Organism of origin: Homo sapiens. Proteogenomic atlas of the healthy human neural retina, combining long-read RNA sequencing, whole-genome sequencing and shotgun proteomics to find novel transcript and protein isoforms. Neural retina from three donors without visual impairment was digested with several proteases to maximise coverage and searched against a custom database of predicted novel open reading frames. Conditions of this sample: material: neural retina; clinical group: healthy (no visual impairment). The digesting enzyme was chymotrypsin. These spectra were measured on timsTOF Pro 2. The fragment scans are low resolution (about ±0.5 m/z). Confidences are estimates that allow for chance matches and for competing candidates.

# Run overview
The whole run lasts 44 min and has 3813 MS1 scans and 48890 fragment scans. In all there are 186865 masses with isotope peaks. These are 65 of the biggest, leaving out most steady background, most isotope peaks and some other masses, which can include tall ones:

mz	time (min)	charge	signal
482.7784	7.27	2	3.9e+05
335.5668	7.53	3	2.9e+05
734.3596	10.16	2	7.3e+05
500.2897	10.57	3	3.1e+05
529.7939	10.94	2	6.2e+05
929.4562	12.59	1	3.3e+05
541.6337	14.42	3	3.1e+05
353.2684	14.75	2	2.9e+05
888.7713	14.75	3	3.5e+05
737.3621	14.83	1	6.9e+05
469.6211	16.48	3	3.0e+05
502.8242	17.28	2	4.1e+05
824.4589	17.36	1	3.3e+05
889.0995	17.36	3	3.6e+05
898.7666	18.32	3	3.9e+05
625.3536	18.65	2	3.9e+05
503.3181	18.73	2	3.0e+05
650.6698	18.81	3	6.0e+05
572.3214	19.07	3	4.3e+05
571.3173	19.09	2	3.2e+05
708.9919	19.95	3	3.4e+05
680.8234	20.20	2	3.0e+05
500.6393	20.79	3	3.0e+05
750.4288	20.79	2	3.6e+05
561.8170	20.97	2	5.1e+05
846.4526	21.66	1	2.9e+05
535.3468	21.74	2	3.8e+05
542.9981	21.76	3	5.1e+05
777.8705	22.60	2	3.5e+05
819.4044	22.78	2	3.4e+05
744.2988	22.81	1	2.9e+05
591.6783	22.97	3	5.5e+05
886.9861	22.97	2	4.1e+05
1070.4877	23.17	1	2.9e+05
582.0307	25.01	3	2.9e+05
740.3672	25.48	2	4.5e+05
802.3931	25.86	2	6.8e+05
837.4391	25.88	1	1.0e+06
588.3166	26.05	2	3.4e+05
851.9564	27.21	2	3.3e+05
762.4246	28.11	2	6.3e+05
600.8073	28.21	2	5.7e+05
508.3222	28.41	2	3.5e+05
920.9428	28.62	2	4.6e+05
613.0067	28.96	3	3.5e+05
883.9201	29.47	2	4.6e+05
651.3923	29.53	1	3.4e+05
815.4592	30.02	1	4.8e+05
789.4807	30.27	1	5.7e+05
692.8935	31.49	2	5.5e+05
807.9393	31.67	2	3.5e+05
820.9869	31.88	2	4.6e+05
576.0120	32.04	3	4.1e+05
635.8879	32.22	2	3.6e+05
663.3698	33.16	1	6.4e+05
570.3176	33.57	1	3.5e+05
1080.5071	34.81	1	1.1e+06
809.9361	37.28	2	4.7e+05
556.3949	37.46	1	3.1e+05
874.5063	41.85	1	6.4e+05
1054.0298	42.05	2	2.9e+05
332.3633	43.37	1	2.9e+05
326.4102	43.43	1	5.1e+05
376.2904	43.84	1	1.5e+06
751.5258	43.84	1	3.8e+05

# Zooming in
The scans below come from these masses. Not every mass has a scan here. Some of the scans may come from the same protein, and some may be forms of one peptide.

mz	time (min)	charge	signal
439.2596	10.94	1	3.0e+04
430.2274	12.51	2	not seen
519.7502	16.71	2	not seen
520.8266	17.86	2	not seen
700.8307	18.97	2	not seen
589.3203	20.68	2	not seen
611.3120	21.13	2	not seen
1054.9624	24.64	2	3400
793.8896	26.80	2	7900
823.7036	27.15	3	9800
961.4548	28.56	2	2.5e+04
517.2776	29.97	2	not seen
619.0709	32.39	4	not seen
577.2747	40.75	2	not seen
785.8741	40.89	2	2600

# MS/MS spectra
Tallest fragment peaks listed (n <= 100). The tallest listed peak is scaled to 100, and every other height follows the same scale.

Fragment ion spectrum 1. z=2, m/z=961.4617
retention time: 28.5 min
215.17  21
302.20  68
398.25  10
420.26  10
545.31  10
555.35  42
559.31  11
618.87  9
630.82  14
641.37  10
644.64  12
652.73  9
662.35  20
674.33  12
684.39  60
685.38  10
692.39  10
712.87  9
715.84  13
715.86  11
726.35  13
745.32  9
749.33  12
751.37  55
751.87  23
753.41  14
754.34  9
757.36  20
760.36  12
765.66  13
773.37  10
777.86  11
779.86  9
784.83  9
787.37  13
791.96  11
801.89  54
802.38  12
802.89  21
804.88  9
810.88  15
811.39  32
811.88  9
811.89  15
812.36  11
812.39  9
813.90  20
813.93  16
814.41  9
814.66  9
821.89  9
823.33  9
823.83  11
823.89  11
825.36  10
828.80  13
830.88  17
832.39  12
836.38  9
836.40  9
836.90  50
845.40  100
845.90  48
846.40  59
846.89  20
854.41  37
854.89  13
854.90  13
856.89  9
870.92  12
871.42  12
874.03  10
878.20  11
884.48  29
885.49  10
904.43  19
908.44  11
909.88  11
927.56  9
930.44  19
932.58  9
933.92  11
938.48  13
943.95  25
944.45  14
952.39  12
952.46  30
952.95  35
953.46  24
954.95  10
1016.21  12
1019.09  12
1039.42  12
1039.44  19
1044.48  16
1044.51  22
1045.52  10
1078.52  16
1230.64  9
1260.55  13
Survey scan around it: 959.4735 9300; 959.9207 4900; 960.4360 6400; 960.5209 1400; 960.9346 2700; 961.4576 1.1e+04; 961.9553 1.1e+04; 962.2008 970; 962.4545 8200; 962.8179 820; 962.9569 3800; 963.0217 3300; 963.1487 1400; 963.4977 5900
Call: RADLVESLC[Carbamidomethyl]SESTATSPV [almost certain]
From: Tumor necrosis factor receptor superfamily member 16 (NGFR, P08138)
Fragment assignments: y2 (215.17), y3 (302.20), y7 (662.35), b5 (555.35), b6 (684.39), b8 (884.48), b9 (1044.51), b11 (1260.55), b16^2 (854.41), y8-H2O (773.37), b7-H2O (753.41), parent-H2O^2 (952.95), b6 13C (685.38), b8 13C (885.49), b9 13C (1045.52)

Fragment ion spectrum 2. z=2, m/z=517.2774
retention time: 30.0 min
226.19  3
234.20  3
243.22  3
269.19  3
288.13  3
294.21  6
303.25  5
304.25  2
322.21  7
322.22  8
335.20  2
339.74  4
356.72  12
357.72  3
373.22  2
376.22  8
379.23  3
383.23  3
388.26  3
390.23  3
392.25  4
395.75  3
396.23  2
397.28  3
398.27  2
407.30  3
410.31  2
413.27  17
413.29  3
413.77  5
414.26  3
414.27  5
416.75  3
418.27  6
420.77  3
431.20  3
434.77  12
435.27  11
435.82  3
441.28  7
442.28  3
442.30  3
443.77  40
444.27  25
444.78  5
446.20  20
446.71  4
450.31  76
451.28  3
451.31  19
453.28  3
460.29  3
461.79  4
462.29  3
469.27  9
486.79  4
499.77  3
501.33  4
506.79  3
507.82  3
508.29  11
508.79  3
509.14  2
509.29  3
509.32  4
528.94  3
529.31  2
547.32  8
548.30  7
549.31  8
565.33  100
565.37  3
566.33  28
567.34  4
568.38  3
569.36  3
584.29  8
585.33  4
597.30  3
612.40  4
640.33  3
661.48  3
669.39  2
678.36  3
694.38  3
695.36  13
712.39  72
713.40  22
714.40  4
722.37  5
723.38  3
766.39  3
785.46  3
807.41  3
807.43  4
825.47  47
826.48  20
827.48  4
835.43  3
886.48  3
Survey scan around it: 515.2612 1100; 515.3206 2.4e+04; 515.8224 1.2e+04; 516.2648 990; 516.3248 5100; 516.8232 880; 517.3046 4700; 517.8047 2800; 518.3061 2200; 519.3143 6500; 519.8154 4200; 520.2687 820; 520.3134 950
Call: [Gln->pyro-Glu]-QPLFDKRF [almost certain]
From: Nucleosome assembly protein 1-like 1 (NAP1L1, P55209)
Fragment assignments: y3 (450.31), y4 (565.33), y5 (712.39), y6 (825.47), y6^2 (413.27), b4 (469.27), b5 (584.29), b7^2 (434.77), y4-H2O (547.32), y6-H2O (807.43), a3 (294.21), y5^2 or b6^2 (356.72), b6-NH3 or y5-NH3 (695.36), parent-H2O^2 (508.29), y5 13C (713.40), y6 13C (826.48)

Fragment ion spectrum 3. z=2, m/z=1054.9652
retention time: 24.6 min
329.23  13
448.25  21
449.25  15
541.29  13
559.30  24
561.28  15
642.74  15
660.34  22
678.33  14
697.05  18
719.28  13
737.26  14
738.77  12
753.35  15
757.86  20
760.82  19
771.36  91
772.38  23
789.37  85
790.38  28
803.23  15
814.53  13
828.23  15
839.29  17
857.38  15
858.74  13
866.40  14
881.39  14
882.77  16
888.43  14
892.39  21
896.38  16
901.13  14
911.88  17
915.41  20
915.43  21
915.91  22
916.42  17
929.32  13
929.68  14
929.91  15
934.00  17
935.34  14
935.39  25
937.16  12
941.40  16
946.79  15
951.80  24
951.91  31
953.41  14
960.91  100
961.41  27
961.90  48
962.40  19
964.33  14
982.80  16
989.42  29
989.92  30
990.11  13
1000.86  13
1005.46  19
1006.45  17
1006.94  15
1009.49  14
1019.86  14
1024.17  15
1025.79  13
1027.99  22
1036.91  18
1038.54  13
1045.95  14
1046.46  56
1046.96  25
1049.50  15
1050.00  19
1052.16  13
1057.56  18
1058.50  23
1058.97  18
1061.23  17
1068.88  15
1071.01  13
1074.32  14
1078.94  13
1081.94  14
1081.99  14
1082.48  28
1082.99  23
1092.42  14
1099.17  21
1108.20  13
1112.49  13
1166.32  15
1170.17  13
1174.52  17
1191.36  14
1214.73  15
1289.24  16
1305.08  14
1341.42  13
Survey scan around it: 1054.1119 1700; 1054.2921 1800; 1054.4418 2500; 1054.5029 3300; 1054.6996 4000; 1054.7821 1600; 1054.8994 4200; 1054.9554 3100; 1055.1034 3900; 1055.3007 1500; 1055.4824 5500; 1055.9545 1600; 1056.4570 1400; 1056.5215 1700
Call: SDVVSATEPC[Carbamidomethyl]KPC[Carbamidomethyl]TEC[Carbamidomethyl]VGL [almost certain]
From: Tumor necrosis factor receptor superfamily member 16 (NGFR, P08138)
Fragment assignments: y4 (448.25), y6 (678.33), y8 (935.39), b6 (559.30), b7 (660.34), b8 (789.37), b11 (1174.52), b17^2 (960.91), b18^2 (989.92), b6-H2O (541.29), b8-H2O (771.36), parent-H2O^2 (1045.95), b8-H2O 13C (772.38), b8 13C (790.38)

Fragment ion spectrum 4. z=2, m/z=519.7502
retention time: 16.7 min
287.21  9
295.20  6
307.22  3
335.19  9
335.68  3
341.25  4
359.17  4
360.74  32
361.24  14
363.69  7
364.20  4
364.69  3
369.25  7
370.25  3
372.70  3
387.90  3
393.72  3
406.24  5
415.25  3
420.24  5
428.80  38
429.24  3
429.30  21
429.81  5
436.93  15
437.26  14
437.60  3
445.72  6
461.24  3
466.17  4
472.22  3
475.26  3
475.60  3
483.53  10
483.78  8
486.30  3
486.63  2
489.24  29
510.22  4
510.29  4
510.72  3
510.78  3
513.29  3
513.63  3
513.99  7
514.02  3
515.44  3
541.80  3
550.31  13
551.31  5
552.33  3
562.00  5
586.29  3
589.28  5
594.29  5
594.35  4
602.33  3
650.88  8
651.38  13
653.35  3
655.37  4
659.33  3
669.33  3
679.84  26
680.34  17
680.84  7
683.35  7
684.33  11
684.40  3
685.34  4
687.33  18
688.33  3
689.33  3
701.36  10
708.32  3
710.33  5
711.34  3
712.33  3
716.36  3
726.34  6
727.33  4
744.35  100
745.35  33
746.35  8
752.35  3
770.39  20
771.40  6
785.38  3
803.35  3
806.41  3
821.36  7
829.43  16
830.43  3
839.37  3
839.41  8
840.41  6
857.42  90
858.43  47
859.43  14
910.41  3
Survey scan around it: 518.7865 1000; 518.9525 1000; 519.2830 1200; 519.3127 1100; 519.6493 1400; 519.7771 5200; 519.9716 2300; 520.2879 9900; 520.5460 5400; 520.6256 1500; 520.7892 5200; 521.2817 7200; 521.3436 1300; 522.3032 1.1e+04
Call: KEAC[Carbamidomethyl]PTGLY [almost certain]
From: Tumor necrosis factor receptor superfamily member 16 (NGFR, P08138)
Fragment assignments: y2 (295.20), y5 (550.31), y6 (710.33), y8 (910.41), b4 (489.24), b5 (586.29), b6 (687.33), b7 (744.35), b8 (857.42), b8^2 (429.30), b4-NH3 (472.22), b6-H2O (669.33), b7-H2O (726.34), b8-H2O (839.41), a8 (829.43), y3-NH3 or b6-H2O^2 (335.19), y5 13C (551.31), b6 13C (688.33), y6 13C (711.34), b7 13C (745.35), b8 13C (858.43)

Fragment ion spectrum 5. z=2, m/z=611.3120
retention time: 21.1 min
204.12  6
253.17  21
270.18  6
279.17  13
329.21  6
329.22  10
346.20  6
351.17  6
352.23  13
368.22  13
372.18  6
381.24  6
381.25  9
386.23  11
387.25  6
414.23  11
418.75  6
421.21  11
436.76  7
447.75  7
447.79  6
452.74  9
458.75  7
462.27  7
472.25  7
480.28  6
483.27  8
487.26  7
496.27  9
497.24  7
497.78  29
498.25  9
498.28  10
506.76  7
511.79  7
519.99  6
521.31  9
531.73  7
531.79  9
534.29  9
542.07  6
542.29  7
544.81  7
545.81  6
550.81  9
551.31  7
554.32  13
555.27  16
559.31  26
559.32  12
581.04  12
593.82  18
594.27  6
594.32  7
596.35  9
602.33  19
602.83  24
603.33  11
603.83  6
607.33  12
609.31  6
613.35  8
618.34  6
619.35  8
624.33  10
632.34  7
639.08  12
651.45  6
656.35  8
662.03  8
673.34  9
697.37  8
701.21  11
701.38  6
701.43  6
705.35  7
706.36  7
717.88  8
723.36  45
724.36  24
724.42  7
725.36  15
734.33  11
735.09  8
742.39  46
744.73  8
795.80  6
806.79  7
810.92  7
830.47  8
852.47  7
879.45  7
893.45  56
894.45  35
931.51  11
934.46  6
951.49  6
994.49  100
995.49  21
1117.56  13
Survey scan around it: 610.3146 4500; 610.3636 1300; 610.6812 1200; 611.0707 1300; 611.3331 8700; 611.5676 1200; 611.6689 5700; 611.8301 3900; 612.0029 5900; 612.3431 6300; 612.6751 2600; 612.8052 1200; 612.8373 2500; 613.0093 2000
Call: NLTGLNEQVPH [almost certain]
From: Casein kinase II subunit beta (CSNK2B, P67870)
Fragment assignments: y2 (253.17), y3 (352.23), y4 (480.28), y5 (609.31), y6 (723.36), y7^2 (418.75), y8 (893.45), y9 (994.49), y9^2 (497.78), y10^2 (554.32), b3 (329.22), b4 (386.23), b6 (613.35), b7 (742.39), y4-H2O (462.27), y6-H2O (705.35), y6-NH3 (706.36), b4-H2O (368.22), b6-NH3 (596.35), b8-H2O (852.47), b9-H2O (951.49), parent-H2O^2 (602.33), y8 13C (894.45), y9 13C (995.49)

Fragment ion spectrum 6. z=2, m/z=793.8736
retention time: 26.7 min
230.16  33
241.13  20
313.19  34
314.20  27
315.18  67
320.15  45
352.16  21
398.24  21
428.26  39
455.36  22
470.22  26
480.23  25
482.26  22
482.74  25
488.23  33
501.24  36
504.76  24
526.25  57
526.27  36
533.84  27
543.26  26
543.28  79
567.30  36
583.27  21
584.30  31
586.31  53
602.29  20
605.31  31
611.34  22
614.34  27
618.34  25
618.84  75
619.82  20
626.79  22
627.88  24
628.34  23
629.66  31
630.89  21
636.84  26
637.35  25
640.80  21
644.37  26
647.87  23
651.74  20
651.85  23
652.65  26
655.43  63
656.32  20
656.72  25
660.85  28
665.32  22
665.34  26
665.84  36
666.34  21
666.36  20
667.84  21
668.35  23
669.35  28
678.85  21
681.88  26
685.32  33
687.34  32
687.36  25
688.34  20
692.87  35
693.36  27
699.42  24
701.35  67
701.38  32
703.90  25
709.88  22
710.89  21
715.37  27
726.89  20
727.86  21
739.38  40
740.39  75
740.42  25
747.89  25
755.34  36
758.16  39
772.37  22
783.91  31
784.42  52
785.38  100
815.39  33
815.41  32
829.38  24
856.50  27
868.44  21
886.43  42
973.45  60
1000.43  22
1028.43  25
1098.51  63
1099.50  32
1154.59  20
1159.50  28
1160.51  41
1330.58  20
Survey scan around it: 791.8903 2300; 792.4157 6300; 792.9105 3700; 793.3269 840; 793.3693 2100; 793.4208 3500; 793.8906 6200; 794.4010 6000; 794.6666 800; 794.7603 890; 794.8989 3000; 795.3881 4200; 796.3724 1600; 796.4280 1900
Call: WAGLDASAQTTSHEL [almost certain]
From: a variant or close relative of Poly(rC)-binding protein 2 (PCBP2, Q15366)
Fragment assignments: y3 (398.24), y5 (586.31), y6 (687.34), y7 (815.39), y8 (886.43), y9 (973.45), y11 (1159.50), y12^2 (636.84), y13^2 (665.34), b3 (315.18), b4 (428.26), b5 (543.28), b6 (614.34), b7 (701.35), b8 (772.37), y6-H2O (669.35), y8-H2O (868.44), a2 (230.16)

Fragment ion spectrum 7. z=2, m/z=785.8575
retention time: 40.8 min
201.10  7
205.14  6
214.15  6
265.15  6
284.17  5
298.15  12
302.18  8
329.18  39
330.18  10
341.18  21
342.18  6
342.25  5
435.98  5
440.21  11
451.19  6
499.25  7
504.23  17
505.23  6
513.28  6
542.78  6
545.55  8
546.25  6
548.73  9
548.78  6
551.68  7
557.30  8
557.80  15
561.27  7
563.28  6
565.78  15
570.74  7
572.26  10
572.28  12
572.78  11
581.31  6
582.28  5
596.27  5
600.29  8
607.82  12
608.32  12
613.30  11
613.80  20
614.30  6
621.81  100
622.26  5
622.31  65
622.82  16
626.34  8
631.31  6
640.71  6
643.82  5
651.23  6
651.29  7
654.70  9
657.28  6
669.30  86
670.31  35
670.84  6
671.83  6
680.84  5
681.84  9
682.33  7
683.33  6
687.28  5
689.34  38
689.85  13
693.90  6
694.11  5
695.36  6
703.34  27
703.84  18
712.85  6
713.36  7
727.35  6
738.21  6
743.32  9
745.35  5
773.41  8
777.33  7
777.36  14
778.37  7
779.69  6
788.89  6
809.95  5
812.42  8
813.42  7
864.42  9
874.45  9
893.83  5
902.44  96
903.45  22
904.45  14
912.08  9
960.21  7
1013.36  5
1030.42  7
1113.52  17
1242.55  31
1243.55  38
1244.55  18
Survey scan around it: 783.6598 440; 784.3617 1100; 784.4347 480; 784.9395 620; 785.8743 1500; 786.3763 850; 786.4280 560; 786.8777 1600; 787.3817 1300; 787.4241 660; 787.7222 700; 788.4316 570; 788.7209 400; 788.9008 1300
Call: VLEFHFEPNEYF [highly likely]
From: Nucleosome assembly protein 1-like 1 (NAP1L1, P55209)
Fragment assignments: y2 (329.18), y4 (572.28), y5 (669.30), b3 (342.25), b5 (626.34), b6 (773.41), b7 (902.44), b9 (1113.52), b10 (1242.55), b10^2 (621.81), b11^2 (703.34), y3-H2O (440.21), y5-H2O (651.29), b5-H2O (608.32), a7 (874.45), y5 13C (670.31), b7 13C (903.45)

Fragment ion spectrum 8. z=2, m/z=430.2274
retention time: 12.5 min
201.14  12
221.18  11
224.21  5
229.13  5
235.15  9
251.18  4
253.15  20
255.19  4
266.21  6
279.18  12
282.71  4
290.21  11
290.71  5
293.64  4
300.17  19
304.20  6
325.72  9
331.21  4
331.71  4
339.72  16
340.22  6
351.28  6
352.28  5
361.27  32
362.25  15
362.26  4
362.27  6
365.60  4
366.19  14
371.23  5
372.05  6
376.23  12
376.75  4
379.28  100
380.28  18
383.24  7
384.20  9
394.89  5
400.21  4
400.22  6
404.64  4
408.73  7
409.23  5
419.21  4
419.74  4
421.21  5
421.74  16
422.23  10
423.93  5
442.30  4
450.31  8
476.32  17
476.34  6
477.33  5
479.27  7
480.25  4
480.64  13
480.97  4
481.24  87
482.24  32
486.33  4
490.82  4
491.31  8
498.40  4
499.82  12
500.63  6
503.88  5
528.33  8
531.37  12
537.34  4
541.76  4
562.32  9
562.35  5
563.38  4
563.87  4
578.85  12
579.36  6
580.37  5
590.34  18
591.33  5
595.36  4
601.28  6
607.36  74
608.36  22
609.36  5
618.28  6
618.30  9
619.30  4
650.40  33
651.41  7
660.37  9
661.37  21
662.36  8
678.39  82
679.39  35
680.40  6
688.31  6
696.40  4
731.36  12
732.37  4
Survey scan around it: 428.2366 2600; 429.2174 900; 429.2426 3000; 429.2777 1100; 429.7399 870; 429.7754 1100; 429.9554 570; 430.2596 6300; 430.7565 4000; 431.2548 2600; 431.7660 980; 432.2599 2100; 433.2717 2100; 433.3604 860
Call: KIHPMAY [almost certain]
From: Casein kinase II subunit beta (CSNK2B, P67870)
Fragment assignments: y2 (253.15), y3 (384.20), y4 (481.24), y5 (618.30), y6 (731.36), b3 (379.28), b4 (476.32), b5 (607.36), b6 (678.39), y2-H2O (235.15), b2-H2O (224.21), b3-H2O (361.27), b5-NH3 (590.34), b6-H2O (660.37), b6-NH3 (661.37), a3 (351.28), y3-H2O or y6^2 (366.19), b3 13C (380.28), y4 13C (482.24), b5-NH3 13C (591.33), b5 13C (608.36), y5 13C (619.30), b6-NH3 13C (662.36), b6 13C (679.39), y6 13C (732.37)

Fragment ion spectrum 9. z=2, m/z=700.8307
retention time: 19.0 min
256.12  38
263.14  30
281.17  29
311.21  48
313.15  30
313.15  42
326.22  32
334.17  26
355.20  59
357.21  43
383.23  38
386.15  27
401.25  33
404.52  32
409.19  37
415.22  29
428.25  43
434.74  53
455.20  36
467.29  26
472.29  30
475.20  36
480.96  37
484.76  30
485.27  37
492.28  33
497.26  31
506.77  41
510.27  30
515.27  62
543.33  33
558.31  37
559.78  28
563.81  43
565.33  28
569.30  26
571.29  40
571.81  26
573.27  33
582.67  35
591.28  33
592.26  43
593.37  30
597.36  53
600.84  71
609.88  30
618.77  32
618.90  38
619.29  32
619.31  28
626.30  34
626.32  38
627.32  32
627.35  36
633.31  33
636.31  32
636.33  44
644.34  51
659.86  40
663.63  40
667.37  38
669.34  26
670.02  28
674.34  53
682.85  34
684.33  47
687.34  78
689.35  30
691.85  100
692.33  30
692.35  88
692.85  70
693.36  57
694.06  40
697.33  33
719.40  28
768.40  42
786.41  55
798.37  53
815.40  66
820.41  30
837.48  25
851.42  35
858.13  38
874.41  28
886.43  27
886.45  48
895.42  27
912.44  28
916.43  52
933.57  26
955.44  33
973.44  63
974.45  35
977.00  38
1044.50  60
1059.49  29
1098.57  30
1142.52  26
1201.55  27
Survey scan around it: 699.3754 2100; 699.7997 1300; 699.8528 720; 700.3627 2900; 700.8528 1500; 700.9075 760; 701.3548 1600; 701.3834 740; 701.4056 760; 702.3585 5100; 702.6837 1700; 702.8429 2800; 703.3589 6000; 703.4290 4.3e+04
Relative to scan 6, this peptide measures about 186.09 Da lighter. Recurring here: that scan's y6, y7, y8 and y9. Shifted by that mass: scan 6's b5 to 357.21 (b4 here), b6 to 428.25 (b5 here), b7 to 515.27 (b6 here).
Call: AGLDASAQTTSHEL [almost certain]
From: a variant or close relative of Poly(rC)-binding protein 2 (PCBP2, Q15366)
Fragment assignments: y4 (485.27), y6 (687.34), y7 (815.40), y8 (886.45), y9 (973.44), y10 (1044.50), b4 (357.21), b5 (428.25), b6 (515.27), b10 (916.43), y4-H2O (467.29), y6-H2O (669.34), y11-NH3 (1142.52), b6-H2O (497.26), y5-NH3 or b7-NH3 (569.30), parent-H2O^2 (691.85), y9 13C (974.45)

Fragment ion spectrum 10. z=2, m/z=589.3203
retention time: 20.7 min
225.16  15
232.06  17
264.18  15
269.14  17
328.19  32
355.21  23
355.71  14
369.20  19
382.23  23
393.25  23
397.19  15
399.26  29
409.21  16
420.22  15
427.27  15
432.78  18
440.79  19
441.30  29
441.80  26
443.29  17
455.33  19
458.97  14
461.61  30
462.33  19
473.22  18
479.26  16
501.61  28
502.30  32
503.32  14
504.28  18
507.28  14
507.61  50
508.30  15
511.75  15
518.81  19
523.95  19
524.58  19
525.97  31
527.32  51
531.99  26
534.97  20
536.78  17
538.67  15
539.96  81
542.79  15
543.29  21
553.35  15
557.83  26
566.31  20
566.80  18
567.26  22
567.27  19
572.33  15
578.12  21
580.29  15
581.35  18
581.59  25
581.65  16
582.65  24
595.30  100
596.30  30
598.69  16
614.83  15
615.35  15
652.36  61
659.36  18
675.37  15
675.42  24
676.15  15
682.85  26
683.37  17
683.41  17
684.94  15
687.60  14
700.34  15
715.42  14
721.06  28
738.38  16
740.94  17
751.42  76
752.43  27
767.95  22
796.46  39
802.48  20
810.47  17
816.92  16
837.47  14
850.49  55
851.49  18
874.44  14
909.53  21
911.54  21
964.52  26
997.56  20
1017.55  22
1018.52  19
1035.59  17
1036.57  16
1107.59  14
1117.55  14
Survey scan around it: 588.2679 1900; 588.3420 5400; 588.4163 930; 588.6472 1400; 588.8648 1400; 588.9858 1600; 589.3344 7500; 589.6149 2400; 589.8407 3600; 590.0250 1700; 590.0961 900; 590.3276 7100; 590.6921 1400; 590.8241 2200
Call: AAANVVRNISY [almost certain]
From: Proteasome subunit beta type-9 (PSMB9, P28065)
Fragment assignments: y2 (269.14), y3 (382.23), y5 (652.36), y6 (751.42), y7 (850.49), y8 (964.52), y9 (1035.59), b4 (328.19), b5 (427.27), b8 (796.46), b9 (909.53), y4-NH3 (479.26), y9-H2O (1017.55), b5-H2O (409.21), b6-H2O (508.30), parent-H2O^2 (580.29), y6 13C (752.43), y7 13C (851.49)

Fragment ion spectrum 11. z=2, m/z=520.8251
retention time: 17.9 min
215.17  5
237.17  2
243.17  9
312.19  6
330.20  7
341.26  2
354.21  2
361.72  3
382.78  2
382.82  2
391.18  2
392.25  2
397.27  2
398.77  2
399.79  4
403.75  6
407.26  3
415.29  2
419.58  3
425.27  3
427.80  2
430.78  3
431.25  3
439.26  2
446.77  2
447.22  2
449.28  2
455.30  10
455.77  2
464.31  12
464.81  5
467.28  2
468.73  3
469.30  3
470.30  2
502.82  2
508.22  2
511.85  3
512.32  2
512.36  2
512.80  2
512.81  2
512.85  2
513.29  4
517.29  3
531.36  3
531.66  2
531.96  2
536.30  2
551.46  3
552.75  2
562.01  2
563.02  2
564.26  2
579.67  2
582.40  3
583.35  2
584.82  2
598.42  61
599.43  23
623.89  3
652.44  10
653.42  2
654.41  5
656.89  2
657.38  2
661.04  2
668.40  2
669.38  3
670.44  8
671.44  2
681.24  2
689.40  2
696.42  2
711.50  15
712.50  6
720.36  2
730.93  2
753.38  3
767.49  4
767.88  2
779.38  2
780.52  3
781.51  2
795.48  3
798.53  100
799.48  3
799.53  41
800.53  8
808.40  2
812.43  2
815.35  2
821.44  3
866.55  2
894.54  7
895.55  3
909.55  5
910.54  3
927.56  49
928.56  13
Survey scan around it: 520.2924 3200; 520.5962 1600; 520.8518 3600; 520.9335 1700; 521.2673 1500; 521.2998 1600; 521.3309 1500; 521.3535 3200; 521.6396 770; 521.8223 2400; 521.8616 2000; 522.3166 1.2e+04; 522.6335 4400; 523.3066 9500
Call: IESLPRVVK [almost certain]
From: Nucleosome assembly protein 1-like 1 (NAP1L1, P55209)
Fragment assignments: y5 (598.42), y6 (711.50), y7 (798.53), y8 (927.56), y8^2 (464.31), b2 (243.17), b3 (330.20), b7 (795.48), b8 (894.54), y7-H2O (780.52), y8-H2O (909.55), y8-H2O^2 (455.30), b3-H2O (312.19), b4-H2O (425.27), a2 (215.17), a4 (415.29), a6 (668.40), a7 (767.49), a8 (866.55), y5 13C (599.43), y6 13C (712.50), y7 13C (799.48), b8 13C (895.55), y8 13C (928.56)

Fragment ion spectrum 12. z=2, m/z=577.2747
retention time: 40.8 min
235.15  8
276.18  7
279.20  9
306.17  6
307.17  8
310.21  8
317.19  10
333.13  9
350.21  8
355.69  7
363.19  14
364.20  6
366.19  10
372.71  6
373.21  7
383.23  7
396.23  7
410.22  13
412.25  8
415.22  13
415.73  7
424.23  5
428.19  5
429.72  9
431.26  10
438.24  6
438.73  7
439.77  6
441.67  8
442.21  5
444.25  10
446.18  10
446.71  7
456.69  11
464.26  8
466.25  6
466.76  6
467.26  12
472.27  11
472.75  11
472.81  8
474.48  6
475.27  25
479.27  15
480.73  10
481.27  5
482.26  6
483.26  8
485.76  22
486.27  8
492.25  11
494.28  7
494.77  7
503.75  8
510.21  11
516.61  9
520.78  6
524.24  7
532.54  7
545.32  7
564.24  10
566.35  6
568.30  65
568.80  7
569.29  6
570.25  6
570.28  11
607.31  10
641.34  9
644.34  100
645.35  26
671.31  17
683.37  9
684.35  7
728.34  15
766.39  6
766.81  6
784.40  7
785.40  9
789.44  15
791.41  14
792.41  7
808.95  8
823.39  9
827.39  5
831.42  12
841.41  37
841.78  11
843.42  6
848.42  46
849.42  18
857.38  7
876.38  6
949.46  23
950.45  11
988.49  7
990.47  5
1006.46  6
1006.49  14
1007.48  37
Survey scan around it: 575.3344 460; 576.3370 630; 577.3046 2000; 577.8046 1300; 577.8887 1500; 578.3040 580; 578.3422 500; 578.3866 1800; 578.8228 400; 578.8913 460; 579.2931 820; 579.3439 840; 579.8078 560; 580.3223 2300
Call: FGTGFPHMLF [almost certain]
From: Casein kinase II subunit beta (CSNK2B, P67870)
Fragment assignments: y2 (279.20), y3 (410.22), y5 (644.34), y6 (791.41), y6^2 (396.23), y7 (848.42), y8 (949.46), y8^2 (475.27), y9 (1006.49), b3 (306.17), b4 (363.19), b5 (510.21), b6 (607.31), b5-H2O (492.25), b8-H2O (857.38), a5 (482.26), parent-H2O^2 (568.30), y5 13C (645.35), y6 13C (792.41), y7 13C (849.42), y8 13C (950.45)

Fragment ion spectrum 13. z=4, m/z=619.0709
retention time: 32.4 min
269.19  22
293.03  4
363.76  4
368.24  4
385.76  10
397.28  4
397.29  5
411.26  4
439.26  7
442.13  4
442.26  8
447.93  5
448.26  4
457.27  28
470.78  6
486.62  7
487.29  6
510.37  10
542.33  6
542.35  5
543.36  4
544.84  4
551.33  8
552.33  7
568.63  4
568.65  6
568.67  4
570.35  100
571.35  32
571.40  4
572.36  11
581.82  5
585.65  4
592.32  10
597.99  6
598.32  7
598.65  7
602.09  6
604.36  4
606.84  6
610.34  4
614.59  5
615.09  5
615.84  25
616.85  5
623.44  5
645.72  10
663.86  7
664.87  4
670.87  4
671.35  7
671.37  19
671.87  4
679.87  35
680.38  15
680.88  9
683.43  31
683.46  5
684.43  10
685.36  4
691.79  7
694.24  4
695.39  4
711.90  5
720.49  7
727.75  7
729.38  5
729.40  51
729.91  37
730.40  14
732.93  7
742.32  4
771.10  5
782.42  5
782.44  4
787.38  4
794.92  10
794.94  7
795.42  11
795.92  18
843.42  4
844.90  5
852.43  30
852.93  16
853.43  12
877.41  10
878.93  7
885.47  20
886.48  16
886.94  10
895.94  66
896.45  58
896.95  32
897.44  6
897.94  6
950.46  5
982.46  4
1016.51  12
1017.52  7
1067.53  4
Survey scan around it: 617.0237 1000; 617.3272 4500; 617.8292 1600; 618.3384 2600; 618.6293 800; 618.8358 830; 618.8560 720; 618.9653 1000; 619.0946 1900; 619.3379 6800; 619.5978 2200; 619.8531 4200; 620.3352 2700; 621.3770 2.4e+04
Call: KNVDLLSDMVQEHDEPILKHL [almost certain]
From: Nucleosome assembly protein 1-like 1 (NAP1L1, P55209)
Fragment assignments: y2 (269.19), y3 (397.29), y4 (510.37), y5 (623.44), y6 (720.49), y10^2 (615.84), y11^2 (679.87), y12^2 (729.40), y13^2 (794.92), y14^2 (852.43), y15^2 (895.94), b4 (457.27), b5 (570.35), b6 (683.43), b7^2 (385.76), b8 (885.47), b9 (1016.51), b15^2 (877.41), y15-H2O^2 (886.94), b4-H2O (439.26), b5 13C (571.35), b9 13C (1017.52)

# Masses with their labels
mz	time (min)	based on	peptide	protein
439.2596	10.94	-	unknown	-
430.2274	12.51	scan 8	KIHPMAY	CSNK2B
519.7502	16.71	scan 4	KEAC[Carbamidomethyl]PTGLY	NGFR
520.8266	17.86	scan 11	IESLPRVVK	NAP1L1
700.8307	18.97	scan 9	AGLDASAQTTSHEL	a variant or close relative of PCBP2
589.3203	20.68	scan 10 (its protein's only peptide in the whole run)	AAANVVRNISY	PSMB9 (rests on one peptide)
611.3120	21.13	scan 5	NLTGLNEQVPH	CSNK2B
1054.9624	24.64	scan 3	SDVVSATEPC[Carbamidomethyl]KPC[Carbamidomethyl]TEC[Carbamidomethyl]VGL	NGFR
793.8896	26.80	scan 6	WAGLDASAQTTSHEL	a variant or close relative of PCBP2
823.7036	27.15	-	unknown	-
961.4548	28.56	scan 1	RADLVESLC[Carbamidomethyl]SESTATSPV	NGFR
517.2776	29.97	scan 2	[Gln->pyro-Glu]-QPLFDKRF	NAP1L1
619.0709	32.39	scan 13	KNVDLLSDMVQEHDEPILKHL	NAP1L1
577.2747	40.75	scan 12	FGTGFPHMLF	CSNK2B
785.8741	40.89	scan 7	VLEFHFEPNEYF	NAP1L1

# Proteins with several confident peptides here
- Scans 1, 3 and 4: 3 peptides of Tumor necrosis factor receptor superfamily member 16 (NGFR, P08138). These scans cover residues 29-37, 74-92 and 410-427 of its 427 residues.
- Scans 2, 7, 11 and 13: 4 peptides of Nucleosome assembly protein 1-like 1 (NAP1L1, P55209). These scans cover residues 67-75, 111-118, 176-196 and 213-224 of its 391 residues.
- Scans 5, 8 and 12: 3 peptides of Casein kinase II subunit beta (CSNK2B, P67870). These scans cover residues 35-45, 159-168 and 191-197 of its 215 residues.
- Scans 6 and 9: 2 peptides of Poly(rC)-binding protein 2 (PCBP2, Q15366) or of its close relatives.